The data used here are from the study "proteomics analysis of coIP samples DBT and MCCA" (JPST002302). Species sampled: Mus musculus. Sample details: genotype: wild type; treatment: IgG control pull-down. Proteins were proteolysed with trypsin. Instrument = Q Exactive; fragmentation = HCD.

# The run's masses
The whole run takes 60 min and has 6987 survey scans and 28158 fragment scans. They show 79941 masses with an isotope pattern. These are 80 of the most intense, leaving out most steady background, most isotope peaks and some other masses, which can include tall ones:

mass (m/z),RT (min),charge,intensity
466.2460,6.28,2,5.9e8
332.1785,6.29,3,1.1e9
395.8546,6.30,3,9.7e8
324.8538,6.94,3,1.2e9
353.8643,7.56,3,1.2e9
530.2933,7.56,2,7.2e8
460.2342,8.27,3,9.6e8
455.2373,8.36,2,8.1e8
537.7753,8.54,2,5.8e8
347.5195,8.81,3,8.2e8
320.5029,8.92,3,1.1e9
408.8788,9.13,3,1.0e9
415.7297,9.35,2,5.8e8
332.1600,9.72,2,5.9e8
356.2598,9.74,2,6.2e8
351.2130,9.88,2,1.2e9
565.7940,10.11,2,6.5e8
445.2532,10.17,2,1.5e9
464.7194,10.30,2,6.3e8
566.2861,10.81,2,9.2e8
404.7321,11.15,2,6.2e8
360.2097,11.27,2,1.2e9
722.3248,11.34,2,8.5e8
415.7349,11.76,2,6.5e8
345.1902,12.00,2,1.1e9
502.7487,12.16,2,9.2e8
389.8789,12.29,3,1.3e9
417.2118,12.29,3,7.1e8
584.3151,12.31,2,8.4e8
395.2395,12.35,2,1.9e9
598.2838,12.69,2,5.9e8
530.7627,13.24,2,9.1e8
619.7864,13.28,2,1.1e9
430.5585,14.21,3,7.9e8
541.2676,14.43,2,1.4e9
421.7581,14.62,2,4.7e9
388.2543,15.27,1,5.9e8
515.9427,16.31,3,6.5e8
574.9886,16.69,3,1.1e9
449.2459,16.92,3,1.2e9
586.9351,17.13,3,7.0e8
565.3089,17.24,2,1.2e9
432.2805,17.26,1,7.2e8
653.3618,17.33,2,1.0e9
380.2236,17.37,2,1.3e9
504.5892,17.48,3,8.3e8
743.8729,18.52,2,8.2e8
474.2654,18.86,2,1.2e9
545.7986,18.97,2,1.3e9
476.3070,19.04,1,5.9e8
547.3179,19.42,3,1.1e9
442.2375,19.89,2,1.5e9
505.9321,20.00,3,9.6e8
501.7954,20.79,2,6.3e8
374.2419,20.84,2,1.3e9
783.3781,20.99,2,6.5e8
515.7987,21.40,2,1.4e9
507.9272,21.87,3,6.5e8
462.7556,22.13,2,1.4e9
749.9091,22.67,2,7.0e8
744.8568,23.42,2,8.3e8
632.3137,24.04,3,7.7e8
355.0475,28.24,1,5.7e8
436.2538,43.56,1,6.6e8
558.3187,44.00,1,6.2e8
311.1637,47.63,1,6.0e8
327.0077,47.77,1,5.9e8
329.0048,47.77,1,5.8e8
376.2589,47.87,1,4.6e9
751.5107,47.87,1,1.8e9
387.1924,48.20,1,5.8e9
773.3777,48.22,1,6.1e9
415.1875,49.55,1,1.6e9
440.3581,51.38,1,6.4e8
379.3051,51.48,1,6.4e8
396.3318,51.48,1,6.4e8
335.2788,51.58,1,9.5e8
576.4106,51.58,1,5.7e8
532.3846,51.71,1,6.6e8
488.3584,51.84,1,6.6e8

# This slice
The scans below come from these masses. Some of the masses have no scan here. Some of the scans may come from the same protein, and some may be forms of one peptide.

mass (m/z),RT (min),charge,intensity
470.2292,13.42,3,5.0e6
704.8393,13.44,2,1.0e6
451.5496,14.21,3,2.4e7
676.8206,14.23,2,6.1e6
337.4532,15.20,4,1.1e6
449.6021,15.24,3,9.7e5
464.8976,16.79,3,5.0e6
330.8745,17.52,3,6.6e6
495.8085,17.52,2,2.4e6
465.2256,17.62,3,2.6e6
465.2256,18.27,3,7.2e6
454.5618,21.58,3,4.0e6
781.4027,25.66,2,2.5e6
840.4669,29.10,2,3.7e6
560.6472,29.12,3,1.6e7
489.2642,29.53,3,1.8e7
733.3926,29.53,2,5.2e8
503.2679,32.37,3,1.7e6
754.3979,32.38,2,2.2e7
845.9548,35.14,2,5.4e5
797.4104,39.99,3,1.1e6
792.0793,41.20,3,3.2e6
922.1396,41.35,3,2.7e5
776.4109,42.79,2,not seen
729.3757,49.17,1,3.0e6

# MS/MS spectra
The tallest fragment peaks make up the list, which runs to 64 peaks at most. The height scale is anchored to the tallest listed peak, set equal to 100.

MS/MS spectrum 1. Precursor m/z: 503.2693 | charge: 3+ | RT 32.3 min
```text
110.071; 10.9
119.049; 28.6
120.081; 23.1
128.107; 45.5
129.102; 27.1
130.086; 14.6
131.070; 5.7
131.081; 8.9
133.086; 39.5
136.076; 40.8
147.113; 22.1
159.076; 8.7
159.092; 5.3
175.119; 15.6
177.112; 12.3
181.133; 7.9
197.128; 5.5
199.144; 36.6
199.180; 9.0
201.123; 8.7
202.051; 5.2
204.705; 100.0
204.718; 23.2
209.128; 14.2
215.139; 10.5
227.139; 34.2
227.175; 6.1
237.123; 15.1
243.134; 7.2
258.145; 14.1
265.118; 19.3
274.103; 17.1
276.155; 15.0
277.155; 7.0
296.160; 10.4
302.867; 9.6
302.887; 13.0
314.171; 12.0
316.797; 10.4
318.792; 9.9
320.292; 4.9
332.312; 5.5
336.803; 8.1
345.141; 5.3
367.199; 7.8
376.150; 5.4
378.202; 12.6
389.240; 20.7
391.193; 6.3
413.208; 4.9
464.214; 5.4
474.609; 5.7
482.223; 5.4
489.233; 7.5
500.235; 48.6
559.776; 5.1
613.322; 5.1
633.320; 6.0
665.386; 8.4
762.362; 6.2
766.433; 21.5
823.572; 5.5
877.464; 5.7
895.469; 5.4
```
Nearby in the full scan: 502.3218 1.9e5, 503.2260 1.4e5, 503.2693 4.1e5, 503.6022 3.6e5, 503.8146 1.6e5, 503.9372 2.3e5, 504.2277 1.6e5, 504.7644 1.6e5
Call: (+42.01)-LASADIETYLLEK - 85%
Source protein: Myosin-6 (Myh6, Q02566) (or a close relative)
Marked peaks:
```text
110.071; 10.9 ?
119.049; 28.6 ?
120.081; 23.1 ?
128.107; 45.5 a1
129.102; 27.1 y1-H2O
130.086; 14.6 y1-NH3
131.070; 5.7 ?
131.081; 8.9 int AS-CO
133.086; 39.5 ?
136.076; 40.8 imm Y
147.113; 22.1 y1
159.076; 8.7 int AS
159.092; 5.3 ?
175.119; 15.6 ?
177.112; 12.3 ?
181.133; 7.9 ?
197.128; 5.5 ?
199.144; 36.6 a2
199.180; 9.0 int LL-CO
201.123; 8.7 ?
202.051; 5.2 ?
204.705; 100.0 ?
204.718; 23.2 ?
209.128; 14.2 b2-H2O
215.139; 10.5 int IE-CO
227.139; 34.2 b2
227.175; 6.1 int LL
237.123; 15.1 int TY-CO
243.134; 7.2 int IE
258.145; 14.1 y2-H2O
265.118; 19.3 int TY
274.103; 17.1 int SAD
276.155; 15.0 y2
277.155; 7.0 int YL
296.160; 10.4 b3-H2O
302.867; 9.6 ?
302.887; 13.0 ?
314.171; 12.0 b3
316.797; 10.4 ?
318.792; 9.9 ?
320.292; 4.9 ?
332.312; 5.5 ?
336.803; 8.1 ?
345.141; 5.3 int ASAD
367.199; 7.8 b4-H2O
376.150; 5.4 ?
378.202; 12.6 int TYL
389.240; 20.7 y3
391.193; 6.3 ?
413.208; 4.9 ?
464.214; 5.4 ?
474.609; 5.7 ?
482.223; 5.4 b5-H2O
489.233; 7.5 ?
500.235; 48.6 b5
559.776; 5.1 ?
613.322; 5.1 b6
633.320; 6.0 ?
665.386; 8.4 y5
762.362; 6.2 ?
766.433; 21.5 y6
823.572; 5.5 ?
877.464; 5.7 y7-H2O
895.469; 5.4 y7
```

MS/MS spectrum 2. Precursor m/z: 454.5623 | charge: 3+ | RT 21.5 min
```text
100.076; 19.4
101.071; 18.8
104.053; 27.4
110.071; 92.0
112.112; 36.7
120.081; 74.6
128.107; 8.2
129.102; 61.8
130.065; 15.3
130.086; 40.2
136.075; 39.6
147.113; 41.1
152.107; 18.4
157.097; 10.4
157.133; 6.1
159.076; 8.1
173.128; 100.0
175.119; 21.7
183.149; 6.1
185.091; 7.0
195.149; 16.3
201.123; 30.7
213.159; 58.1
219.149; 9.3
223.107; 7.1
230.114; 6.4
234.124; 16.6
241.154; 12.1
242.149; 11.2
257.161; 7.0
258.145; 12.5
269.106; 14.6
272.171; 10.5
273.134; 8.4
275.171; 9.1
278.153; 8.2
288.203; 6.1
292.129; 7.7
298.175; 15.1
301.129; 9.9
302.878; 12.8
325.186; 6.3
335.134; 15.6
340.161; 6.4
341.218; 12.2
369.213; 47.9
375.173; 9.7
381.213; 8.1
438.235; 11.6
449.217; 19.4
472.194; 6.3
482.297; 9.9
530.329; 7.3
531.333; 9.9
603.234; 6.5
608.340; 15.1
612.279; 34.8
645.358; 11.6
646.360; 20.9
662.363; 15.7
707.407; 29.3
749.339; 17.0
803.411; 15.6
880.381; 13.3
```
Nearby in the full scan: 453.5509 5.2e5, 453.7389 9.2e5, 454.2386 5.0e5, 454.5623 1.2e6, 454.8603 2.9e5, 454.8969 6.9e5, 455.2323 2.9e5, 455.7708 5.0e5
Call: (+26.02)-LTGAIMHYGNMK - 90%
Source protein: Myosin-6 (Myh6, Q02566)
Marked peaks:
```text
100.076; 19.4 ?
101.071; 18.8 ?
104.053; 27.4 imm M
110.071; 92.0 imm H
112.112; 36.7 a1
120.081; 74.6 ?
128.107; 8.2 ?
129.102; 61.8 y1-H2O
130.065; 15.3 ?
130.086; 40.2 y1-NH3
136.075; 39.6 imm Y
147.113; 41.1 y1
152.107; 18.4 ?
157.097; 10.4 ?
157.133; 6.1 ?
159.076; 8.1 int TG
173.128; 100.0 ?
175.119; 21.7 ?
183.149; 6.1 ?
185.091; 7.0 ?
195.149; 16.3 ?
201.123; 30.7 ?
213.159; 58.1 a2
219.149; 9.3 ?
223.107; 7.1 ?
230.114; 6.4 int TGA
234.124; 16.6 ?
241.154; 12.1 b2
242.149; 11.2 int GAI
257.161; 7.0 ?
258.145; 12.5 ?
269.106; 14.6 int MH
272.171; 10.5 ?
273.134; 8.4 int HY-CO
275.171; 9.1 ?
278.153; 8.2 y2
288.203; 6.1 ?
292.129; 7.7 ?
298.175; 15.1 b3
301.129; 9.9 int HY
302.878; 12.8 ?
325.186; 6.3 ?
335.134; 15.6 int YGN
340.161; 6.4 ?
341.218; 12.2 a4
369.213; 47.9 b4
375.173; 9.7 y6^2+
381.213; 8.1 ?
438.235; 11.6 ?
449.217; 19.4 y4
472.194; 6.3 int HYGN
482.297; 9.9 b5
530.329; 7.3 ?
531.333; 9.9 ?
603.234; 6.5 ?
608.340; 15.1 ?
612.279; 34.8 y5
645.358; 11.6 ?
646.360; 20.9 ?
662.363; 15.7 ?
707.407; 29.3 ?
749.339; 17.0 y6
803.411; 15.6 ?
880.381; 13.3 y7
```

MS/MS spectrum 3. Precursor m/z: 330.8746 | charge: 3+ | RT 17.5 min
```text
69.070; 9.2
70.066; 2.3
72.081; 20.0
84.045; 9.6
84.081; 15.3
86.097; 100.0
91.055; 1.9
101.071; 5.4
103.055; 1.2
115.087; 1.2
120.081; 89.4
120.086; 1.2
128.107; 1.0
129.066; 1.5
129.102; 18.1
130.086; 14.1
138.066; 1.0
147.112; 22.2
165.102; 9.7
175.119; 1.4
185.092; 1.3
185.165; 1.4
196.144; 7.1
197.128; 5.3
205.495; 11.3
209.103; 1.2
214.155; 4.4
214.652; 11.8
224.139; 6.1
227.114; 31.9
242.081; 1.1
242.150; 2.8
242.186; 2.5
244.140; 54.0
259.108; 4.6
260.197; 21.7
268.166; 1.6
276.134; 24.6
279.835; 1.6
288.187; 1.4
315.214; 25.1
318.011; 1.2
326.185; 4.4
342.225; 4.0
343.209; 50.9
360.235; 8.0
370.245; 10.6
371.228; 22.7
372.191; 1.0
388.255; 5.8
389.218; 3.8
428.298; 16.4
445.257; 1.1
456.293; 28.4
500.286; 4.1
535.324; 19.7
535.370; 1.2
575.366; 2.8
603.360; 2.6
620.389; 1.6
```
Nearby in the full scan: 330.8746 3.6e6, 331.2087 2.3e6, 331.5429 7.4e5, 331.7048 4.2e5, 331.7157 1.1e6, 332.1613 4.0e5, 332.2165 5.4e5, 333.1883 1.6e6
Call: SRVIFQLK - 99%
Source protein: Myosin-6 (Myh6, Q02566) (or a close relative)
Marked peaks:
```text
69.070; 9.2 ?
70.066; 2.3 ?
72.081; 20.0 imm V
84.045; 9.6 imm Q-NH3
84.081; 15.3 imm K-NH3
86.097; 100.0 imm L/I
91.055; 1.9 ?
101.071; 5.4 imm Q
103.055; 1.2 ?
115.087; 1.2 ?
120.081; 89.4 imm F
120.086; 1.2 ?
128.107; 1.0 ?
129.066; 1.5 ?
129.102; 18.1 y1-H2O
130.086; 14.1 y1-NH3
138.066; 1.0 ?
147.112; 22.2 y1
165.102; 9.7 ?
175.119; 1.4 ?
185.092; 1.3 ?
185.165; 1.4 ?
196.144; 7.1 ?
197.128; 5.3 ?
205.495; 11.3 ?
209.103; 1.2 ?
214.155; 4.4 int QL-CO
214.652; 11.8 ?
224.139; 6.1 ?
227.114; 31.9 b2-NH3
242.081; 1.1 ?
242.150; 2.8 int QL
242.186; 2.5 y2-H2O
244.140; 54.0 b2
259.108; 4.6 ?
260.197; 21.7 y2
268.166; 1.6 y4^2+
276.134; 24.6 int FQ
279.835; 1.6 ?
288.187; 1.4 ?
315.214; 25.1 a3
318.011; 1.2 ?
326.185; 4.4 b3-NH3
342.225; 4.0 ?
343.209; 50.9 b3
360.235; 8.0 ?
370.245; 10.6 y3-H2O
371.228; 22.7 y3-NH3
372.191; 1.0 ?
388.255; 5.8 y3
389.218; 3.8 int IFQ
428.298; 16.4 a4
445.257; 1.1 ?
456.293; 28.4 b4
500.286; 4.1 ?
535.324; 19.7 y4
535.370; 1.2 ?
575.366; 2.8 a5
603.360; 2.6 b5
620.389; 1.6 ?
```

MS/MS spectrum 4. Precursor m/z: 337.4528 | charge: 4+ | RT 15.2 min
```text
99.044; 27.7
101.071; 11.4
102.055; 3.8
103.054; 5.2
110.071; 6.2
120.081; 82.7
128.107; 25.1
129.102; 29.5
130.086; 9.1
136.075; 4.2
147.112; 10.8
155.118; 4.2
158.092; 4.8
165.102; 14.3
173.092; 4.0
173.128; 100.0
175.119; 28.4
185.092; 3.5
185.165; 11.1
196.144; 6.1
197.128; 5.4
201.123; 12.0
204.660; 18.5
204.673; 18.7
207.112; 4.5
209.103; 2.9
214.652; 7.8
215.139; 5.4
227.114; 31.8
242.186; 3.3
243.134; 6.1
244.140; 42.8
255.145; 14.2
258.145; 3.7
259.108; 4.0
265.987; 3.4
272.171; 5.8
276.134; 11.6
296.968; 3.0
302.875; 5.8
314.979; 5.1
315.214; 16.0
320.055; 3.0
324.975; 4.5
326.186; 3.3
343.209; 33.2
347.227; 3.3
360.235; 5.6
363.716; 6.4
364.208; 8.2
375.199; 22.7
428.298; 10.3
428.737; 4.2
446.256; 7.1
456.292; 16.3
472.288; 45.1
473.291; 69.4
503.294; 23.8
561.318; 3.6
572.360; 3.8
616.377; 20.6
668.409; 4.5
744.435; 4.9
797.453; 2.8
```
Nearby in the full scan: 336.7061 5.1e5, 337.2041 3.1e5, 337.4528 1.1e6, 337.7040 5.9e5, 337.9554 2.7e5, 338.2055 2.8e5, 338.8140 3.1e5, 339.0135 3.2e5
Against scan 3, this peptide measures about 356.18 Da heavier. The peaks in common include scan 3's b2, b3 and b4. Moved by the same mass, divided by the ion's charge: scan 3's y1 to 503.294 (y4 here), y2 to 616.377 (y5 here), y3 to 744.435 (y6 here), y4^2+ to 446.256 (y7^2+ here).
Call: SRVIFQLKAER - 99%
Source protein: Myosin-6 (Myh6, Q02566) (or a close relative)
Marked peaks:
```text
99.044; 27.7 ?
101.071; 11.4 imm Q
102.055; 3.8 imm E
103.054; 5.2 ?
110.071; 6.2 ?
120.081; 82.7 imm F
128.107; 25.1 ?
129.102; 29.5 ?
130.086; 9.1 ?
136.075; 4.2 ?
147.112; 10.8 ?
155.118; 4.2 ?
158.092; 4.8 y1-NH3
165.102; 14.3 ?
173.092; 4.0 ?
173.128; 100.0 ?
175.119; 28.4 y1
185.092; 3.5 ?
185.165; 11.1 ?
196.144; 6.1 ?
197.128; 5.4 ?
201.123; 12.0 ?
204.660; 18.5 ?
204.673; 18.7 ?
207.112; 4.5 ?
209.103; 2.9 ?
214.652; 7.8 ?
215.139; 5.4 ?
227.114; 31.8 b2-NH3
242.186; 3.3 ?
243.134; 6.1 ?
244.140; 42.8 b2
255.145; 14.2 ?
258.145; 3.7 ?
259.108; 4.0 ?
265.987; 3.4 ?
272.171; 5.8 ?
276.134; 11.6 ?
296.968; 3.0 ?
302.875; 5.8 ?
314.979; 5.1 ?
315.214; 16.0 a3
320.055; 3.0 ?
324.975; 4.5 ?
326.186; 3.3 b3-NH3
343.209; 33.2 b3
347.227; 3.3 ?
360.235; 5.6 ?
363.716; 6.4 y6-H2O^2+
364.208; 8.2 y6-NH3^2+
375.199; 22.7 y3
428.298; 10.3 a4
428.737; 4.2 ?
446.256; 7.1 y7^2+
456.292; 16.3 b4
472.288; 45.1 ?
473.291; 69.4 ?
503.294; 23.8 y4
561.318; 3.6 ?
572.360; 3.8 ?
616.377; 20.6 y5
668.409; 4.5 ?
744.435; 4.9 y6
797.453; 2.8 ?
```

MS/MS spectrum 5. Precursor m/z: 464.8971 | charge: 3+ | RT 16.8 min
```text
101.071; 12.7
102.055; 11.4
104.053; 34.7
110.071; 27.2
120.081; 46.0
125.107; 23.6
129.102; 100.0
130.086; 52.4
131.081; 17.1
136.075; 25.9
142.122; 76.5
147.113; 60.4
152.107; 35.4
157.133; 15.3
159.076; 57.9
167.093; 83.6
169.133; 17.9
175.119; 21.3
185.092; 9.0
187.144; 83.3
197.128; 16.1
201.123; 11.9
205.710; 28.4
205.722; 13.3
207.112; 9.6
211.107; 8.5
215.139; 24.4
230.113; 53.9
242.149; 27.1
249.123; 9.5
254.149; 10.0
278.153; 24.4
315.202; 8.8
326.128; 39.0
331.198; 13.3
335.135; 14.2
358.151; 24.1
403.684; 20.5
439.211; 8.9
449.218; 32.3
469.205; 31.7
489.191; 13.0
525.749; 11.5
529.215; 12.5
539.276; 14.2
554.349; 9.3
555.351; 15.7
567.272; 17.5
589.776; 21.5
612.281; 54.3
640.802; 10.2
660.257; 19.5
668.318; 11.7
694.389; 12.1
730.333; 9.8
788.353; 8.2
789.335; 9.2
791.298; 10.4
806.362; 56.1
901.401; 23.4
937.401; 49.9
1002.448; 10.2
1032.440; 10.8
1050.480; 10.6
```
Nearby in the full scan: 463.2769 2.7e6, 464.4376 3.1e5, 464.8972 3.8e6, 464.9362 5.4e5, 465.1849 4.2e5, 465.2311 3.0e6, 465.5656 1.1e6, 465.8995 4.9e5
Against scan 2, the neutral mass is about 31.00 Da heavier. Shared peaks include scan 2's y1, y2, y4 and y5.
Call: LTGAIMH(+57.02)YGNMK - 90%
Source protein: Myosin-6 (Myh6, Q02566)
Marked peaks:
```text
101.071; 12.7 ?
102.055; 11.4 ?
104.053; 34.7 imm M
110.071; 27.2 imm H
120.081; 46.0 ?
125.107; 23.6 ?
129.102; 100.0 y1-H2O
130.086; 52.4 y1-NH3
131.081; 17.1 ?
136.075; 25.9 imm Y
142.122; 76.5 ?
147.113; 60.4 y1
152.107; 35.4 ?
157.133; 15.3 ?
159.076; 57.9 ?
167.093; 83.6 ?
169.133; 17.9 ?
175.119; 21.3 ?
185.092; 9.0 ?
187.144; 83.3 a2
197.128; 16.1 b2-H2O
201.123; 11.9 ?
205.710; 28.4 ?
205.722; 13.3 ?
207.112; 9.6 ?
211.107; 8.5 ?
215.139; 24.4 b2
230.113; 53.9 int TGA
242.149; 27.1 int GAI
249.123; 9.5 ?
254.149; 10.0 b3-H2O
278.153; 24.4 y2
315.202; 8.8 ?
326.128; 39.0 ?
331.198; 13.3 ?
335.135; 14.2 int YGN
358.151; 24.1 ?
403.684; 20.5 y6^2+
439.211; 8.9 int IMH(+57.02)
449.218; 32.3 y4
469.205; 31.7 y7^2+
489.191; 13.0 int MH(+57.02)Y
525.749; 11.5 y8^2+
529.215; 12.5 int H(+57.02)YGN
539.276; 14.2 ?
554.349; 9.3 ?
555.351; 15.7 ?
567.272; 17.5 ?
589.776; 21.5 y10^2+
612.281; 54.3 y5
640.802; 10.2 ?
660.257; 19.5 ?
668.318; 11.7 ?
694.389; 12.1 ?
730.333; 9.8 ?
788.353; 8.2 ?
789.335; 9.2 y6-NH3
791.298; 10.4 ?
806.362; 56.1 y6
901.401; 23.4 ?
937.401; 49.9 y7
1002.448; 10.2 ?
1032.440; 10.8 ?
1050.480; 10.6 y8
```

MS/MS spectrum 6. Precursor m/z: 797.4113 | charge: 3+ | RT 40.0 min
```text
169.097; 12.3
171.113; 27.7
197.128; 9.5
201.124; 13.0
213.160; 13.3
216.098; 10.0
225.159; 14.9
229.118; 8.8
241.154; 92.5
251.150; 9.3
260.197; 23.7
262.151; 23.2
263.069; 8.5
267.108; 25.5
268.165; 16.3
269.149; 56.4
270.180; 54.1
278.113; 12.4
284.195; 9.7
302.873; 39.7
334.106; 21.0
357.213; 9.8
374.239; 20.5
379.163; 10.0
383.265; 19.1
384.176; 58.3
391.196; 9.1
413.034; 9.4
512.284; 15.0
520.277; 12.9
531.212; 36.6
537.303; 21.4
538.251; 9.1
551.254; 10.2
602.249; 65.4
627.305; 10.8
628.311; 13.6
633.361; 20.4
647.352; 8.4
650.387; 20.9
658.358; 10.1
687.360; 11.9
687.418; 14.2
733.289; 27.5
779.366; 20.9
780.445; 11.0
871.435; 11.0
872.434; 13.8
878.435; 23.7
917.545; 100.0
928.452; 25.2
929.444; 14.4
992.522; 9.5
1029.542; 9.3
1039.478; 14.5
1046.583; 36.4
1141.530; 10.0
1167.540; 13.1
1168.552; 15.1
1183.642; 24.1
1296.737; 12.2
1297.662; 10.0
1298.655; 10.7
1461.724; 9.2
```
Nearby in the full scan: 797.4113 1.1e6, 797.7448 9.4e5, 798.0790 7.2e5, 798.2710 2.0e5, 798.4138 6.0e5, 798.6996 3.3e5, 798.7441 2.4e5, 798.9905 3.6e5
Call: (+26.02)-IEDM(+15.99)AMLTFLHEPAVLYNLK - 90%
Source protein: Myosin-6 (Myh6, Q02566) (or a close relative)
Marked peaks:
```text
169.097; 12.3 int PA
171.113; 27.7 int AV
197.128; 9.5 ?
201.124; 13.0 ?
213.160; 13.3 int VL
216.098; 10.0 ?
225.159; 14.9 ?
229.118; 8.8 ?
241.154; 92.5 a2
251.150; 9.3 int LH
260.197; 23.7 y2
262.151; 23.2 ?
263.069; 8.5 int DM(+15.99)
267.108; 25.5 int HE
268.165; 16.3 int PAV
269.149; 56.4 b2
270.180; 54.1 ?
278.113; 12.4 int YN
284.195; 9.7 int AVL
302.873; 39.7 ?
334.106; 21.0 int DM(+15.99)A
357.213; 9.8 y3-NH3
374.239; 20.5 y3
379.163; 10.0 ?
383.265; 19.1 ?
384.176; 58.3 b3
391.196; 9.1 int LYN
413.034; 9.4 ?
512.284; 15.0 ?
520.277; 12.9 y4-NH3
531.212; 36.6 b4
537.303; 21.4 y4
538.251; 9.1 b5-CH4SO
551.254; 10.2 ?
602.249; 65.4 b5
627.305; 10.8 ?
628.311; 13.6 ?
633.361; 20.4 y5-NH3
647.352; 8.4 ?
650.387; 20.9 y5
658.358; 10.1 int PAVLYN
687.360; 11.9 ?
687.418; 14.2 ?
733.289; 27.5 b6
779.366; 20.9 ?
780.445; 11.0 ?
871.435; 11.0 ?
872.434; 13.8 ?
878.435; 23.7 ?
917.545; 100.0 y8
928.452; 25.2 ?
929.444; 14.4 ?
992.522; 9.5 ?
1029.542; 9.3 ?
1039.478; 14.5 ?
1046.583; 36.4 y9
1141.530; 10.0 ?
1167.540; 13.1 ?
1168.552; 15.1 ?
1183.642; 24.1 y10
1296.737; 12.2 y11
1297.662; 10.0 ?
1298.655; 10.7 ?
1461.724; 9.2 ?
```

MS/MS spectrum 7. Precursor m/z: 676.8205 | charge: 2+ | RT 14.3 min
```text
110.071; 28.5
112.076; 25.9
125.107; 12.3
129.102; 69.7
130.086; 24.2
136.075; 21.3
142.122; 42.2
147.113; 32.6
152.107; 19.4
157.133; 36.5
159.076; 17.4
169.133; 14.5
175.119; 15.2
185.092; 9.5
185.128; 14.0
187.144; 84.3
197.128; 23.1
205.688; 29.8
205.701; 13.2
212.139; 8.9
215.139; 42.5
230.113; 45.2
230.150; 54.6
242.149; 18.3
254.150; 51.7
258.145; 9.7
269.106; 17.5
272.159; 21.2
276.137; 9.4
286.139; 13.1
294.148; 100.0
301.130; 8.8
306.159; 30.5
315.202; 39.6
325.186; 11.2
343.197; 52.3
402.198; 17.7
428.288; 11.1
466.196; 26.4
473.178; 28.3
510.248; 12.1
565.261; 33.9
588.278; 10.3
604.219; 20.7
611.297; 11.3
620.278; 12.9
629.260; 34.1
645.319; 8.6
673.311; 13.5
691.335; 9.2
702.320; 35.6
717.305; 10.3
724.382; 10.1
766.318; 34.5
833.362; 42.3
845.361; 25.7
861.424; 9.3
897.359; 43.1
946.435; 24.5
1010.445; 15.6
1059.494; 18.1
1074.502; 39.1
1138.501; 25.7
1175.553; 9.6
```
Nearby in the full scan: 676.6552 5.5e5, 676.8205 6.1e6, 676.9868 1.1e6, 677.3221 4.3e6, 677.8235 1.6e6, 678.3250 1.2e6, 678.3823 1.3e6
Compared with scan 5, this peptide measures about 40.04 Da lighter. The peaks in common include scan 5's b2 and y1. Moved by the same mass: that scan's y6 to 766.318, y7 to 897.359, y8 to 1010.445.
Call: LTGAIMHYGN(+0.98)M(+15.99)K - 99%
Source protein: Myosin-6 (Myh6, Q02566)
Marked peaks:
```text
110.071; 28.5 imm H
112.076; 25.9 ?
125.107; 12.3 ?
129.102; 69.7 y1-H2O
130.086; 24.2 y1-NH3
136.075; 21.3 imm Y
142.122; 42.2 ?
147.113; 32.6 y1
152.107; 19.4 ?
157.133; 36.5 int AI-CO
159.076; 17.4 int TG
169.133; 14.5 ?
175.119; 15.2 ?
185.092; 9.5 ?
185.128; 14.0 int AI
187.144; 84.3 a2
197.128; 23.1 b2-H2O
205.688; 29.8 ?
205.701; 13.2 ?
212.139; 8.9 ?
215.139; 42.5 b2
230.113; 45.2 int TGA
230.150; 54.6 y2-CH4SO
242.149; 18.3 int GAI
254.150; 51.7 b3-H2O
258.145; 9.7 ?
269.106; 17.5 int MH
272.159; 21.2 b3
276.137; 9.4 y2-H2O
286.139; 13.1 ?
294.148; 100.0 y2
301.130; 8.8 int HY
306.159; 30.5 ?
315.202; 39.6 a4
325.186; 11.2 b4-H2O
343.197; 52.3 b4
402.198; 17.7 y4-CH4SO
428.288; 11.1 ?
466.196; 26.4 y4
473.178; 28.3 int HYGN(+0.98)
510.248; 12.1 ?
565.261; 33.9 y5-CH4SO
588.278; 10.3 y11-CH4SO^2+
604.219; 20.7 ?
611.297; 11.3 ?
620.278; 12.9 y11^2+
629.260; 34.1 y5
645.319; 8.6 ?
673.311; 13.5 ?
691.335; 9.2 ?
702.320; 35.6 y6-CH4SO
717.305; 10.3 ?
724.382; 10.1 b7
766.318; 34.5 y6
833.362; 42.3 y7-CH4SO
845.361; 25.7 ?
861.424; 9.3 ?
897.359; 43.1 y7
946.435; 24.5 ?
1010.445; 15.6 y8
1059.494; 18.1 b10
1074.502; 39.1 y10-CH4SO
1138.501; 25.7 y10
1175.553; 9.6 y11-CH4SO
```

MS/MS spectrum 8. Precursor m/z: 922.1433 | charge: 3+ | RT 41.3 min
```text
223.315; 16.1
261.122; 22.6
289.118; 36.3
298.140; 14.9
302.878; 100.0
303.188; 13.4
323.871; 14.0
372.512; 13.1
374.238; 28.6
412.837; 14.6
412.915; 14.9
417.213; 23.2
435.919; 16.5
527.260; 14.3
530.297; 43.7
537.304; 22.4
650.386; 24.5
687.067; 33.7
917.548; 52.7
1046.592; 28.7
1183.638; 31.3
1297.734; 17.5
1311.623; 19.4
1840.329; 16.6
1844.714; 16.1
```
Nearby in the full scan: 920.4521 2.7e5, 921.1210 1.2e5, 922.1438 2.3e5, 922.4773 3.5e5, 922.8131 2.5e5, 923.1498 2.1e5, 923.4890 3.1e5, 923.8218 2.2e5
Call: (+26.02)-FDKIEDMAMLTFLHEPAVLYNLK - 40%
Source protein: Myosin-6 (Myh6, Q02566) (or a close relative), if the peptide is right
Marked peaks:
```text
223.315; 16.1 ?
261.122; 22.6 a2
289.118; 36.3 b2
298.140; 14.9 int EPA
302.878; 100.0 ?
303.188; 13.4 ?
323.871; 14.0 ?
372.512; 13.1 ?
374.238; 28.6 y3
412.837; 14.6 ?
412.915; 14.9 ?
417.213; 23.2 b3
435.919; 16.5 ?
527.260; 14.3 int FLHE
530.297; 43.7 b4
537.304; 22.4 y4
650.386; 24.5 y5
687.067; 33.7 ?
917.548; 52.7 y8
1046.592; 28.7 y9
1183.638; 31.3 y10
1297.734; 17.5 ?
1311.623; 19.4 ?
1840.329; 16.6 ?
1844.714; 16.1 ?
```

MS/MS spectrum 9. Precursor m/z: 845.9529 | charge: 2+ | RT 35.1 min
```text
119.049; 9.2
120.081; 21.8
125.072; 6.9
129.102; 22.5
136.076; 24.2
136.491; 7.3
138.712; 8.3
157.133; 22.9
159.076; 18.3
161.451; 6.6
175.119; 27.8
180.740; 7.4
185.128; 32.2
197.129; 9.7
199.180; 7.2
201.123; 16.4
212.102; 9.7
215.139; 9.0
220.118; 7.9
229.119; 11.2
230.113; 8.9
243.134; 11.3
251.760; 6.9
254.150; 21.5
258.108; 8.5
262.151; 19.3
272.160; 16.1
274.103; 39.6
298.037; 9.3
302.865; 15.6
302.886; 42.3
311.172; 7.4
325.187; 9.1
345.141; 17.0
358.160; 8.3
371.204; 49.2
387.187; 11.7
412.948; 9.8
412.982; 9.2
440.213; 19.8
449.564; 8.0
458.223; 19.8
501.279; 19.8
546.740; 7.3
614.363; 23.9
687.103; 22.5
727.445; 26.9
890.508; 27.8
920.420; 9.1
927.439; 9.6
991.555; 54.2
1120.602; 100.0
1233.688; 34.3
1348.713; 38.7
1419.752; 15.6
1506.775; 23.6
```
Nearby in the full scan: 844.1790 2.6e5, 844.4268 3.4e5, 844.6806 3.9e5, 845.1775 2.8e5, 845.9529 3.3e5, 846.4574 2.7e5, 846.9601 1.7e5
Call: LASADIETYLLE(-18.01)KSR - 55%
Source protein: Myosin-6 (Myh6, Q02566) (or a close relative), if the peptide is right
Marked peaks:
```text
119.049; 9.2 ?
120.081; 21.8 ?
125.072; 6.9 ?
129.102; 22.5 ?
136.076; 24.2 imm Y
136.491; 7.3 ?
138.712; 8.3 ?
157.133; 22.9 a2
159.076; 18.3 int AS
161.451; 6.6 ?
175.119; 27.8 y1
180.740; 7.4 ?
185.128; 32.2 b2
197.129; 9.7 ?
199.180; 7.2 ?
201.123; 16.4 int DI-CO
212.102; 9.7 int ASA-H2O
215.139; 9.0 int IE-CO
220.118; 7.9 ?
229.119; 11.2 int DI
230.113; 8.9 int ASA
243.134; 11.3 int IE
251.760; 6.9 ?
254.150; 21.5 b3-H2O
258.108; 8.5 ?
262.151; 19.3 y2
272.160; 16.1 b3
274.103; 39.6 int SAD
298.037; 9.3 ?
302.865; 15.6 ?
302.886; 42.3 ?
311.172; 7.4 ?
325.187; 9.1 b4-H2O
345.141; 17.0 int ASAD
358.160; 8.3 int DIE
371.204; 49.2 ?
387.187; 11.7 int SADI
412.948; 9.8 ?
412.982; 9.2 ?
440.213; 19.8 b5-H2O
449.564; 8.0 ?
458.223; 19.8 b5
501.279; 19.8 y4
546.740; 7.3 ?
614.363; 23.9 y5
687.103; 22.5 ?
727.445; 26.9 y6
890.508; 27.8 y7
920.420; 9.1 ?
927.439; 9.6 ?
991.555; 54.2 y8
1120.602; 100.0 y9
1233.688; 34.3 y10
1348.713; 38.7 y11
1419.752; 15.6 y12
1506.775; 23.6 y13
```

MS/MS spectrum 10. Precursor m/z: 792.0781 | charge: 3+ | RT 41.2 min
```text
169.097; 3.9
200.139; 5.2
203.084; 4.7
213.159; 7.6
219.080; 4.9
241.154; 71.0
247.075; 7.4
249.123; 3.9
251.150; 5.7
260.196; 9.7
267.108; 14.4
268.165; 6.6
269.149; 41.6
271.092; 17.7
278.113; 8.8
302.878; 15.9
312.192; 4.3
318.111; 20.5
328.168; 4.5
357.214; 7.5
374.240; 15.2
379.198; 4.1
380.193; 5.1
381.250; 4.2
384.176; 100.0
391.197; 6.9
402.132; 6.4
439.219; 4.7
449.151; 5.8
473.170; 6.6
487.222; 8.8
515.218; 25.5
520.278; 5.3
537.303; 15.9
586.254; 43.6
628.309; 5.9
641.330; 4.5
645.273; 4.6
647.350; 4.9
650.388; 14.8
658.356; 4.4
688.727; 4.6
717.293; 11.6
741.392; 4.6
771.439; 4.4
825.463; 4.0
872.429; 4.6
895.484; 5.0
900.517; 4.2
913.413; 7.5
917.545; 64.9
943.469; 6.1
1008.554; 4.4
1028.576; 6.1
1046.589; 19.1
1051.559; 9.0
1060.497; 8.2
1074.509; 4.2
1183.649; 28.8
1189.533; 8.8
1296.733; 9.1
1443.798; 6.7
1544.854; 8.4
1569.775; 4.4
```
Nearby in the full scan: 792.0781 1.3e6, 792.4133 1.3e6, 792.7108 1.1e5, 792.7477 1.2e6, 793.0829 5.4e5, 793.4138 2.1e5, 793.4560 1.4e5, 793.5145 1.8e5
Relative to scan 6, this peptide measures about 16.00 Da lighter. The peaks in common include scan 6's y2, y3, y4, y5, y8, y9, y10 and y11. Moved by the same mass: scan 6's b4 to 515.218, b5 to 586.254, b6 to 717.293.
Call: (+26.02)-IEDMAMLTFLHEPAVLYNLK - 90%
Source protein: Myosin-6 (Myh6, Q02566) (or a close relative)
Marked peaks:
```text
169.097; 3.9 int PA
200.139; 5.2 ?
203.084; 4.7 int MA
213.159; 7.6 int VL
219.080; 4.9 int DM-CO
241.154; 71.0 a2
247.075; 7.4 int DM
249.123; 3.9 int TF
251.150; 5.7 int LH
260.196; 9.7 y2
267.108; 14.4 int HE
268.165; 6.6 int PAV
269.149; 41.6 b2
271.092; 17.7 ?
278.113; 8.8 int YN
302.878; 15.9 ?
312.192; 4.3 ?
318.111; 20.5 int DMA
328.168; 4.5 ?
357.214; 7.5 y3-NH3
374.240; 15.2 y3
379.198; 4.1 ?
380.193; 5.1 int LHE
381.250; 4.2 int PAVL
384.176; 100.0 b3
391.197; 6.9 int LYN
402.132; 6.4 ?
439.219; 4.7 ?
449.151; 5.8 int DMAM
473.170; 6.6 ?
487.222; 8.8 a4
515.218; 25.5 b4
520.278; 5.3 y4-NH3
537.303; 15.9 y4
586.254; 43.6 b5
628.309; 5.9 ?
641.330; 4.5 ?
645.273; 4.6 ?
647.350; 4.9 ?
650.388; 14.8 y5
658.356; 4.4 int PAVLYN
688.727; 4.6 ?
717.293; 11.6 b6
741.392; 4.6 ?
771.439; 4.4 ?
825.463; 4.0 ?
872.429; 4.6 ?
895.484; 5.0 ?
900.517; 4.2 y8-NH3
913.413; 7.5 b8-H2O
917.545; 64.9 y8
943.469; 6.1 ?
1008.554; 4.4 ?
1028.576; 6.1 y9-H2O
1046.589; 19.1 y9
1051.559; 9.0 ?
1060.497; 8.2 ?
1074.509; 4.2 ?
1183.649; 28.8 y10
1189.533; 8.8 ?
1296.733; 9.1 y11
1443.798; 6.7 y12
1544.854; 8.4 y13
1569.775; 4.4 ?
```

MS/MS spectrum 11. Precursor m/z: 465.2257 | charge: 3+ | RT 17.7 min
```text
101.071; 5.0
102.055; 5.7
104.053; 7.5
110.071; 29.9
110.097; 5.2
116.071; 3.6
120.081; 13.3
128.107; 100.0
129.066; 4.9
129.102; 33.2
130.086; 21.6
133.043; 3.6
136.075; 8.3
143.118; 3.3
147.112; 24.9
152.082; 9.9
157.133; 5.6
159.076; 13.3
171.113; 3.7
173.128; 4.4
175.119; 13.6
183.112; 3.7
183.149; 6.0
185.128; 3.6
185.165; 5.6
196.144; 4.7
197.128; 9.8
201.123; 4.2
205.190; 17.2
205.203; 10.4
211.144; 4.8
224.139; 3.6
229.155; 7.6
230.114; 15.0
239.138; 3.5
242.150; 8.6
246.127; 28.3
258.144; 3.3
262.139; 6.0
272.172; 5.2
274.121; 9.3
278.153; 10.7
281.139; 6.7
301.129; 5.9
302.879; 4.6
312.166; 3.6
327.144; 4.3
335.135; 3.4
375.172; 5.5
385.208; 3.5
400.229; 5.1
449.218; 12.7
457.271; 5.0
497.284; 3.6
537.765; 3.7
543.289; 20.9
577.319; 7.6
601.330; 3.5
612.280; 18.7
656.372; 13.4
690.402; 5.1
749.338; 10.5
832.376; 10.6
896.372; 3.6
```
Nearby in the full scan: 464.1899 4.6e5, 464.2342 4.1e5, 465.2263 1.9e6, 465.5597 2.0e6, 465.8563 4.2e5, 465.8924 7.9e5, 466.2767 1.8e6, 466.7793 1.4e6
Against scan 5, the neutral mass is about 0.99 Da heavier. The peaks in common include scan 5's y1, y2, y4 and y5.
Call: (+42.01)-LTGAIM(+15.99)HYGNMK - 85%
Source protein: Myosin-6 (Myh6, Q02566)
Marked peaks:
```text
101.071; 5.0 int GA-CO
102.055; 5.7 ?
104.053; 7.5 imm M
110.071; 29.9 imm H
110.097; 5.2 ?
116.071; 3.6 ?
120.081; 13.3 ?
128.107; 100.0 a1
129.066; 4.9 int GA
129.102; 33.2 y1-H2O
130.086; 21.6 y1-NH3
133.043; 3.6 ?
136.075; 8.3 imm Y
143.118; 3.3 ?
147.112; 24.9 y1
152.082; 9.9 ?
157.133; 5.6 int AI-CO
159.076; 13.3 int TG
171.113; 3.7 ?
173.128; 4.4 ?
175.119; 13.6 ?
183.112; 3.7 ?
183.149; 6.0 ?
185.128; 3.6 int AI
185.165; 5.6 ?
196.144; 4.7 ?
197.128; 9.8 ?
201.123; 4.2 ?
205.190; 17.2 ?
205.203; 10.4 ?
211.144; 4.8 ?
224.139; 3.6 ?
229.155; 7.6 a2
230.114; 15.0 int TGA
239.138; 3.5 b2-H2O
242.150; 8.6 int GAI
246.127; 28.3 ?
258.144; 3.3 ?
262.139; 6.0 ?
272.172; 5.2 ?
274.121; 9.3 ?
278.153; 10.7 y2
281.139; 6.7 ?
301.129; 5.9 int HY
302.879; 4.6 ?
312.166; 3.6 ?
327.144; 4.3 ?
335.135; 3.4 int YGN
375.172; 5.5 y6^2+
385.208; 3.5 b4
400.229; 5.1 ?
449.218; 12.7 y4
457.271; 5.0 ?
497.284; 3.6 ?
537.765; 3.7 ?
543.289; 20.9 ?
577.319; 7.6 ?
601.330; 3.5 ?
612.280; 18.7 y5
656.372; 13.4 ?
690.402; 5.1 ?
749.338; 10.5 y6
832.376; 10.6 y7-CH4SO
896.372; 3.6 y7
```

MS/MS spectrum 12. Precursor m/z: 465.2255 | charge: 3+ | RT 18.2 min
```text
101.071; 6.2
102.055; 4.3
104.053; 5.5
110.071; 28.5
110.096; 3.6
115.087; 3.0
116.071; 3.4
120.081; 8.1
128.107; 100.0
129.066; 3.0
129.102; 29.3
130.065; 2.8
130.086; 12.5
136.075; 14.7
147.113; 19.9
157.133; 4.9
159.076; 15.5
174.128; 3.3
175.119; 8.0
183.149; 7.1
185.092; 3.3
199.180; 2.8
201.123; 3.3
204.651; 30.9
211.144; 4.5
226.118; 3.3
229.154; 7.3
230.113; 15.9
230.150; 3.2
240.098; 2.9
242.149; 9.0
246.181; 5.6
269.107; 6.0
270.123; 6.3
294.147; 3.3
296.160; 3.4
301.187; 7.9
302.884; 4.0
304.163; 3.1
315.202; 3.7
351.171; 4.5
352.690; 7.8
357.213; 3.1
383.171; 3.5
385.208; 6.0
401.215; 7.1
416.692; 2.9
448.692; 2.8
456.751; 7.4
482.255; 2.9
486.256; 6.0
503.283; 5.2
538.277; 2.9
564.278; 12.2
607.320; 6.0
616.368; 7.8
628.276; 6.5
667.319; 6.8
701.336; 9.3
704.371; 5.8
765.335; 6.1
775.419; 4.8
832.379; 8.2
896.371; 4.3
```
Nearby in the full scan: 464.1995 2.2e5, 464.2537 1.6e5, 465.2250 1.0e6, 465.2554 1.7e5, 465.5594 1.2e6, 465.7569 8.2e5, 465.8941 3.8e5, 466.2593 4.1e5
Same precursor as scan 11. A modification may sit on another residue here, which would move the fragments between the two sites. Recurring here: scan 11's b4, y1 and y7.
Call: (+42.01)-LTGAIMHYGNM(+15.99)K - 85%
Source protein: Myosin-6 (Myh6, Q02566)
Marked peaks:
```text
101.071; 6.2 int GA-CO
102.055; 4.3 ?
104.053; 5.5 imm M
110.071; 28.5 imm H
110.096; 3.6 ?
115.087; 3.0 ?
116.071; 3.4 ?
120.081; 8.1 ?
128.107; 100.0 a1
129.066; 3.0 int GA
129.102; 29.3 y1-H2O
130.065; 2.8 ?
130.086; 12.5 y1-NH3
136.075; 14.7 imm Y
147.113; 19.9 y1
157.133; 4.9 ?
159.076; 15.5 int TG
174.128; 3.3 ?
175.119; 8.0 ?
183.149; 7.1 ?
185.092; 3.3 ?
199.180; 2.8 ?
201.123; 3.3 ?
204.651; 30.9 ?
211.144; 4.5 ?
226.118; 3.3 ?
229.154; 7.3 a2
230.113; 15.9 int TGA
230.150; 3.2 y2-CH4SO
240.098; 2.9 ?
242.149; 9.0 int GAI
246.181; 5.6 ?
269.107; 6.0 int MH
270.123; 6.3 ?
294.147; 3.3 y2
296.160; 3.4 b3-H2O
301.187; 7.9 ?
302.884; 4.0 ?
304.163; 3.1 ?
315.202; 3.7 ?
351.171; 4.5 y6-CH4SO^2+
352.690; 7.8 ?
357.213; 3.1 a4
383.171; 3.5 y6^2+
385.208; 6.0 b4
401.215; 7.1 y4-CH4SO
416.692; 2.9 y7-CH4SO^2+
448.692; 2.8 y7^2+
456.751; 7.4 ?
482.255; 2.9 ?
486.256; 6.0 ?
503.283; 5.2 ?
538.277; 2.9 ?
564.278; 12.2 y5-CH4SO
607.320; 6.0 ?
616.368; 7.8 ?
628.276; 6.5 y5
667.319; 6.8 ?
701.336; 9.3 y6-CH4SO
704.371; 5.8 ?
765.335; 6.1 y6
775.419; 4.8 ?
832.379; 8.2 y7-CH4SO
896.371; 4.3 y7
```

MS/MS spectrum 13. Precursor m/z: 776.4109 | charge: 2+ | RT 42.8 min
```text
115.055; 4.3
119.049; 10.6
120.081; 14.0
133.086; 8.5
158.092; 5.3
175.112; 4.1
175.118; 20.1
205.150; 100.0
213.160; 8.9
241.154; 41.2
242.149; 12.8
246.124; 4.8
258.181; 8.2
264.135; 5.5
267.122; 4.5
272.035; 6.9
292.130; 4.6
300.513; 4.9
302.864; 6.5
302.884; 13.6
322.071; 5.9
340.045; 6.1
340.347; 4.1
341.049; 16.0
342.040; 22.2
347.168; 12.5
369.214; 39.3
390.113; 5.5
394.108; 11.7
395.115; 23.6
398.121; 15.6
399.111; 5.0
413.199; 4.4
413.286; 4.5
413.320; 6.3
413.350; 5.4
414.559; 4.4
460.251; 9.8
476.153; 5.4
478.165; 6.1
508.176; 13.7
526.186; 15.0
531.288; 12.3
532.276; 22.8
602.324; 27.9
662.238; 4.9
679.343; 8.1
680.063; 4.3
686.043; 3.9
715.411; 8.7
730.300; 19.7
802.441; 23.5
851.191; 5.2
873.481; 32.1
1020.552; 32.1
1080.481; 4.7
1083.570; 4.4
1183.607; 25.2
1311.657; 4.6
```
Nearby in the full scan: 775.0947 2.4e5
Call: (+27.99)-VIQYFASIAAIGDR - 90%
Source protein: Myosin-6 (Myh6, Q02566)
Marked peaks:
```text
115.055; 4.3 ?
119.049; 10.6 ?
120.081; 14.0 imm F
133.086; 8.5 ?
158.092; 5.3 y1-NH3
175.112; 4.1 ?
175.118; 20.1 y1
205.150; 100.0 ?
213.160; 8.9 a2
241.154; 41.2 b2
242.149; 12.8 int IQ
246.124; 4.8 ?
258.181; 8.2 ?
264.135; 5.5 int QY-CO
267.122; 4.5 ?
272.035; 6.9 ?
292.130; 4.6 int QY
300.513; 4.9 ?
302.864; 6.5 ?
302.884; 13.6 ?
322.071; 5.9 ?
340.045; 6.1 ?
340.347; 4.1 ?
341.049; 16.0 ?
342.040; 22.2 ?
347.168; 12.5 y3
369.214; 39.3 b3
390.113; 5.5 ?
394.108; 11.7 ?
395.115; 23.6 ?
398.121; 15.6 ?
399.111; 5.0 ?
413.199; 4.4 ?
413.286; 4.5 ?
413.320; 6.3 ?
413.350; 5.4 ?
414.559; 4.4 ?
460.251; 9.8 y4
476.153; 5.4 ?
478.165; 6.1 ?
508.176; 13.7 ?
526.186; 15.0 ?
531.288; 12.3 y5
532.276; 22.8 b4
602.324; 27.9 y6
662.238; 4.9 ?
679.343; 8.1 b5
680.063; 4.3 ?
686.043; 3.9 ?
715.411; 8.7 y7
730.300; 19.7 ?
802.441; 23.5 y8
851.191; 5.2 ?
873.481; 32.1 y9
1020.552; 32.1 y10
1080.481; 4.7 ?
1083.570; 4.4 ?
1183.607; 25.2 y11
1311.657; 4.6 y12
```

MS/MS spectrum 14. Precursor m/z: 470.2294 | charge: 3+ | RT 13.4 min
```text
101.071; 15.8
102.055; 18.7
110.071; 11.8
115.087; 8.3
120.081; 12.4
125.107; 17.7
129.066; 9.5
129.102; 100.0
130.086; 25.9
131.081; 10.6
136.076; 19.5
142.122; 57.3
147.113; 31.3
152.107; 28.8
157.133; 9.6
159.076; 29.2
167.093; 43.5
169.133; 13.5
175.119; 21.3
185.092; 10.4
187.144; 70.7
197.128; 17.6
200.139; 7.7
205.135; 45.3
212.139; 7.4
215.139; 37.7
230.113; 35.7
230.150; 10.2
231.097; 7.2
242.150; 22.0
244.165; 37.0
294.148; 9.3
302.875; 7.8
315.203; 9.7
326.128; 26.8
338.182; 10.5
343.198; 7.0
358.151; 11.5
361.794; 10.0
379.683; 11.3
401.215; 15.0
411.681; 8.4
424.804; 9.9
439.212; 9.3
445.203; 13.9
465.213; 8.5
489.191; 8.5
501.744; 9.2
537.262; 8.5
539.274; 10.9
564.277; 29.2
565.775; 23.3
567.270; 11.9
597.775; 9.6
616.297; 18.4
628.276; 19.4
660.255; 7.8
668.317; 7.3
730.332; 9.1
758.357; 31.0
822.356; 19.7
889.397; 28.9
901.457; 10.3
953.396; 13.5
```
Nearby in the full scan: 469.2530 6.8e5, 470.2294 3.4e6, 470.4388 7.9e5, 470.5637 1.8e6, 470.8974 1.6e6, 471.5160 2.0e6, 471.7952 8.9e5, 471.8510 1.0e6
Relative to scan 12, the neutral mass is about 15.01 Da heavier. Shared peaks include scan 12's y1, y2 and y5.
Call: LTGAIMH(+57.02)YGNM(+15.99)K - 90%
Source protein: Myosin-6 (Myh6, Q02566)
Marked peaks:
```text
101.071; 15.8 ?
102.055; 18.7 ?
110.071; 11.8 imm H
115.087; 8.3 ?
120.081; 12.4 ?
125.107; 17.7 ?
129.066; 9.5 ?
129.102; 100.0 y1-H2O
130.086; 25.9 y1-NH3
131.081; 10.6 ?
136.076; 19.5 imm Y
142.122; 57.3 ?
147.113; 31.3 y1
152.107; 28.8 ?
157.133; 9.6 ?
159.076; 29.2 ?
167.093; 43.5 ?
169.133; 13.5 ?
175.119; 21.3 ?
185.092; 10.4 ?
187.144; 70.7 a2
197.128; 17.6 b2-H2O
200.139; 7.7 ?
205.135; 45.3 ?
212.139; 7.4 ?
215.139; 37.7 b2
230.113; 35.7 int TGA
230.150; 10.2 y2-CH4SO
231.097; 7.2 ?
242.150; 22.0 int GAI
244.165; 37.0 a3
294.148; 9.3 y2
302.875; 7.8 ?
315.203; 9.7 a4
326.128; 26.8 ?
338.182; 10.5 ?
343.198; 7.0 b4
358.151; 11.5 ?
361.794; 10.0 ?
379.683; 11.3 y6-CH4SO^2+
401.215; 15.0 y4-CH4SO
411.681; 8.4 y6^2+
424.804; 9.9 ?
439.212; 9.3 int IMH(+57.02)
445.203; 13.9 ?
465.213; 8.5 y4
489.191; 8.5 int MH(+57.02)Y
501.744; 9.2 ?
537.262; 8.5 ?
539.274; 10.9 ?
564.277; 29.2 y5-CH4SO
565.775; 23.3 y10-CH4SO^2+
567.270; 11.9 ?
597.775; 9.6 y10^2+
616.297; 18.4 ?
628.276; 19.4 y5
660.255; 7.8 ?
668.317; 7.3 ?
730.332; 9.1 ?
758.357; 31.0 y6-CH4SO
822.356; 19.7 y6
889.397; 28.9 y7-CH4SO
901.457; 10.3 ?
953.396; 13.5 y7
```

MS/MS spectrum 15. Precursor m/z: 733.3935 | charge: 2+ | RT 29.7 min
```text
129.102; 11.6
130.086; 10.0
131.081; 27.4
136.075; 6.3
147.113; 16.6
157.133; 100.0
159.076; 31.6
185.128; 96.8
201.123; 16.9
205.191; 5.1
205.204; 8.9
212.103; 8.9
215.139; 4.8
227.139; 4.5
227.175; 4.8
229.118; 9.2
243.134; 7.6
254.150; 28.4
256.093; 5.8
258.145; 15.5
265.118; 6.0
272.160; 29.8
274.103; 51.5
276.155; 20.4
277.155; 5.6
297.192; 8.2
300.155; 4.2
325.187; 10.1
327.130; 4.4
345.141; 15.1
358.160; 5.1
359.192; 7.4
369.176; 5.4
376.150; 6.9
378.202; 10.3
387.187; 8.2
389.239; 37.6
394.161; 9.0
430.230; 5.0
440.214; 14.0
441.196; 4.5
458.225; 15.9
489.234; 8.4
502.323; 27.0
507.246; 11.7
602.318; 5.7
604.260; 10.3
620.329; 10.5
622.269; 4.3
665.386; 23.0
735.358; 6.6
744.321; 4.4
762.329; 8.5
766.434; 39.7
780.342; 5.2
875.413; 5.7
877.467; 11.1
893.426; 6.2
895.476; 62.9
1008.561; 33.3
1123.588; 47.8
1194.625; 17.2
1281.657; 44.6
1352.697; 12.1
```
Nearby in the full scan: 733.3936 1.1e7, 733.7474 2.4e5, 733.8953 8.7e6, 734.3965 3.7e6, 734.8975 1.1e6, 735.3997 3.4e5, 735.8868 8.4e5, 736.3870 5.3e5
Relative to scan 1, this peptide measures about 42.01 Da lighter. The peaks in common include that scan's y1, y2, y3, y5, y6 and y7. Moved by the same mass: that scan's b2 to 185.128, b3 to 272.160, b5 to 458.225.
Call: LASADIETYLLEK - 99%
Source protein: Myosin-6 (Myh6, Q02566) (or a close relative)
Marked peaks:
```text
129.102; 11.6 y1-H2O
130.086; 10.0 y1-NH3
131.081; 27.4 int AS-CO
136.075; 6.3 imm Y
147.113; 16.6 y1
157.133; 100.0 a2
159.076; 31.6 int AS
185.128; 96.8 b2
201.123; 16.9 int DI-CO
205.191; 5.1 ?
205.204; 8.9 ?
212.103; 8.9 ?
215.139; 4.8 int IE-CO
227.139; 4.5 ?
227.175; 4.8 int LL
229.118; 9.2 int DI
243.134; 7.6 int IE
254.150; 28.4 b3-H2O
256.093; 5.8 int SAD-H2O
258.145; 15.5 y2-H2O
265.118; 6.0 int TY
272.160; 29.8 b3
274.103; 51.5 int SAD
276.155; 20.4 y2
277.155; 5.6 int YL
297.192; 8.2 ?
300.155; 4.2 int ADI
325.187; 10.1 b4-H2O
327.130; 4.4 ?
345.141; 15.1 int ASAD
358.160; 5.1 int DIE
359.192; 7.4 ?
369.176; 5.4 ?
376.150; 6.9 int ETY-H2O
378.202; 10.3 int TYL
387.187; 8.2 int SADI
389.239; 37.6 y3
394.161; 9.0 int ETY
430.230; 5.0 a5
440.214; 14.0 b5-H2O
441.196; 4.5 ?
458.225; 15.9 b5
489.234; 8.4 ?
502.323; 27.0 y4
507.246; 11.7 int IETY
602.318; 5.7 ?
604.260; 10.3 ?
620.329; 10.5 ?
622.269; 4.3 ?
665.386; 23.0 y5
735.358; 6.6 ?
744.321; 4.4 ?
762.329; 8.5 ?
766.434; 39.7 y6
780.342; 5.2 ?
875.413; 5.7 ?
877.467; 11.1 y7-H2O
893.426; 6.2 ?
895.476; 62.9 y7
1008.561; 33.3 y8
1123.588; 47.8 y9
1194.625; 17.2 y10
1281.657; 44.6 y11
1352.697; 12.1 y12
```

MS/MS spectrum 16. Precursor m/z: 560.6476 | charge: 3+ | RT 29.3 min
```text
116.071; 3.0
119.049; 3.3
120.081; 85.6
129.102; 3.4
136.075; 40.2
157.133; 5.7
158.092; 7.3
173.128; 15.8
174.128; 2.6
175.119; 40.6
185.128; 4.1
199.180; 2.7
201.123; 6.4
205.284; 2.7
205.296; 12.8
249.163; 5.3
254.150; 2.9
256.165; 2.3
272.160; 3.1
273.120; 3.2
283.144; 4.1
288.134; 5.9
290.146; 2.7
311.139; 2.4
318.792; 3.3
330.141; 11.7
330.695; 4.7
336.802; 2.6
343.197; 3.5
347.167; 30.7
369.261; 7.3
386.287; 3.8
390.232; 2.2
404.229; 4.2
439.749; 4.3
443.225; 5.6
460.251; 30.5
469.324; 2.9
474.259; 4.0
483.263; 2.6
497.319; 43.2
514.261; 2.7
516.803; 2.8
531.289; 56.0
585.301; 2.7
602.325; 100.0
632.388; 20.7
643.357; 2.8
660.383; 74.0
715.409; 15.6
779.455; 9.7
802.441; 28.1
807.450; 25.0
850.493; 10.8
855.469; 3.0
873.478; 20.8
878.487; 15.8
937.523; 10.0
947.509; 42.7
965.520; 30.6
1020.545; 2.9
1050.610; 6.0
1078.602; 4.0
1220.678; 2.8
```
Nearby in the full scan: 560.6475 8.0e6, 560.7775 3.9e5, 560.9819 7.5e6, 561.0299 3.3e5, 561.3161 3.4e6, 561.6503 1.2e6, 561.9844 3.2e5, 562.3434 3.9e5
Against scan 13, this peptide measures about 128.11 Da heavier. Shared peaks include that scan's y3, y4, y5, y6, y7, y8, y9 and y10. Moved by the same mass: that scan's b2 to 369.261 (b3 here), b3 to 497.319 (b4 here), b4 to 660.383 (b5 here), b5 to 807.450 (b6 here).
Call: RVIQYFASIAAIGDR - 99%
Source protein: Myosin-6 (Myh6, Q02566)
Marked peaks:
```text
116.071; 3.0 ?
119.049; 3.3 ?
120.081; 85.6 b2-NH3^2+
129.102; 3.4 ?
136.075; 40.2 imm Y
157.133; 5.7 int IA-CO
158.092; 7.3 y1-NH3
173.128; 15.8 int SI-CO
174.128; 2.6 ?
175.119; 40.6 y1
185.128; 4.1 int IA
199.180; 2.7 ?
201.123; 6.4 int SI
205.284; 2.7 ?
205.296; 12.8 ?
249.163; 5.3 b4^2+
254.150; 2.9 int ASI-H2O
256.165; 2.3 int IAA
272.160; 3.1 int ASI
273.120; 3.2 y2-NH3
283.144; 4.1 int YF-CO
288.134; 5.9 ?
290.146; 2.7 y2
311.139; 2.4 int YF
318.792; 3.3 ?
330.141; 11.7 y3-NH3
330.695; 4.7 b5^2+
336.802; 2.6 ?
343.197; 3.5 int ASIA
347.167; 30.7 y3
369.261; 7.3 b3
386.287; 3.8 ?
390.232; 2.2 ?
404.229; 4.2 b6^2+
439.749; 4.3 b7^2+
443.225; 5.6 y4-NH3
460.251; 30.5 y4
469.324; 2.9 a4
474.259; 4.0 b8-H2O^2+
483.263; 2.6 b8^2+
497.319; 43.2 b4
514.261; 2.7 y5-NH3
516.803; 2.8 ?
531.289; 56.0 y5
585.301; 2.7 y6-NH3
602.325; 100.0 y6
632.388; 20.7 a5
643.357; 2.8 b5-NH3
660.383; 74.0 b5
715.409; 15.6 y7
779.455; 9.7 a6
802.441; 28.1 y8
807.450; 25.0 b6
850.493; 10.8 a7
855.469; 3.0 y9-H2O
873.478; 20.8 y9
878.487; 15.8 b7
937.523; 10.0 a8
947.509; 42.7 b8-H2O
965.520; 30.6 b8
1020.545; 2.9 y10
1050.610; 6.0 a9
1078.602; 4.0 b9
1220.678; 2.8 b11
```

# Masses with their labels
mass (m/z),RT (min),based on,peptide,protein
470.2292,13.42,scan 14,LTGAIMH(+57.02)YGNM(+15.99)K,Myh6
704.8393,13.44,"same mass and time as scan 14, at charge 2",LTGAIMH(+57.02)YGNM(+15.99)K,Myh6
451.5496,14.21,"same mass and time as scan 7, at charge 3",LTGAIMHYGN(+0.98)M(+15.99)K,Myh6
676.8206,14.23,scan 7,LTGAIMHYGN(+0.98)M(+15.99)K,Myh6
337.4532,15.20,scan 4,SRVIFQLKAER,Myh6 (or a close relative)
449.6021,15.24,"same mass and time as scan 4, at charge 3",SRVIFQLKAER,Myh6 (or a close relative)
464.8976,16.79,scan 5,LTGAIMH(+57.02)YGNMK,Myh6
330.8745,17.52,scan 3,SRVIFQLK,Myh6 (or a close relative)
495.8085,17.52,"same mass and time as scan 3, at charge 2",SRVIFQLK,Myh6 (or a close relative)
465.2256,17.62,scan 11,(+42.01)-LTGAIM(+15.99)HYGNMK,Myh6
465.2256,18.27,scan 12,(+42.01)-LTGAIMHYGNM(+15.99)K,Myh6
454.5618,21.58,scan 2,(+26.02)-LTGAIMHYGNMK,Myh6
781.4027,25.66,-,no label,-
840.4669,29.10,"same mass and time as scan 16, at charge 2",RVIQYFASIAAIGDR,Myh6
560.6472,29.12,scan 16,RVIQYFASIAAIGDR,Myh6
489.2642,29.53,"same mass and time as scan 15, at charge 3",LASADIETYLLEK,Myh6 (or a close relative)
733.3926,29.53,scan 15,LASADIETYLLEK,Myh6 (or a close relative)
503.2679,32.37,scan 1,(+42.01)-LASADIETYLLEK,Myh6 (or a close relative)
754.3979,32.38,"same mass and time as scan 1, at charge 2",(+42.01)-LASADIETYLLEK,Myh6 (or a close relative)
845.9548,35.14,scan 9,LASADIETYLLE(-18.01)KSR (uncertain),"Myh6 (or a close relative), if the peptide is right"
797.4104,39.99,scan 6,(+26.02)-IEDM(+15.99)AMLTFLHEPAVLYNLK,Myh6 (or a close relative)
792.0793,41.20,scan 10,(+26.02)-IEDMAMLTFLHEPAVLYNLK,Myh6 (or a close relative)
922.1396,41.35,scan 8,(+26.02)-FDKIEDMAMLTFLHEPAVLYNLK (only a guess),"Myh6 (or a close relative), if the peptide is right"
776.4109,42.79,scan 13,(+27.99)-VIQYFASIAAIGDR,Myh6
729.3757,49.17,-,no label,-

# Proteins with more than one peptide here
- Scans 1, 2, 3, 4, 5, 6, 7, 10, 11, 12, 13, 14, 15 and 16: 7 peptides of Myosin-6 (Myh6, Q02566). These scans cover residues 87-106, 190-204, 259-282 and 353-364 of its 1938 residues. 4 of the peptides could also come from a close relative. Scans 8 and 9 may belong here too.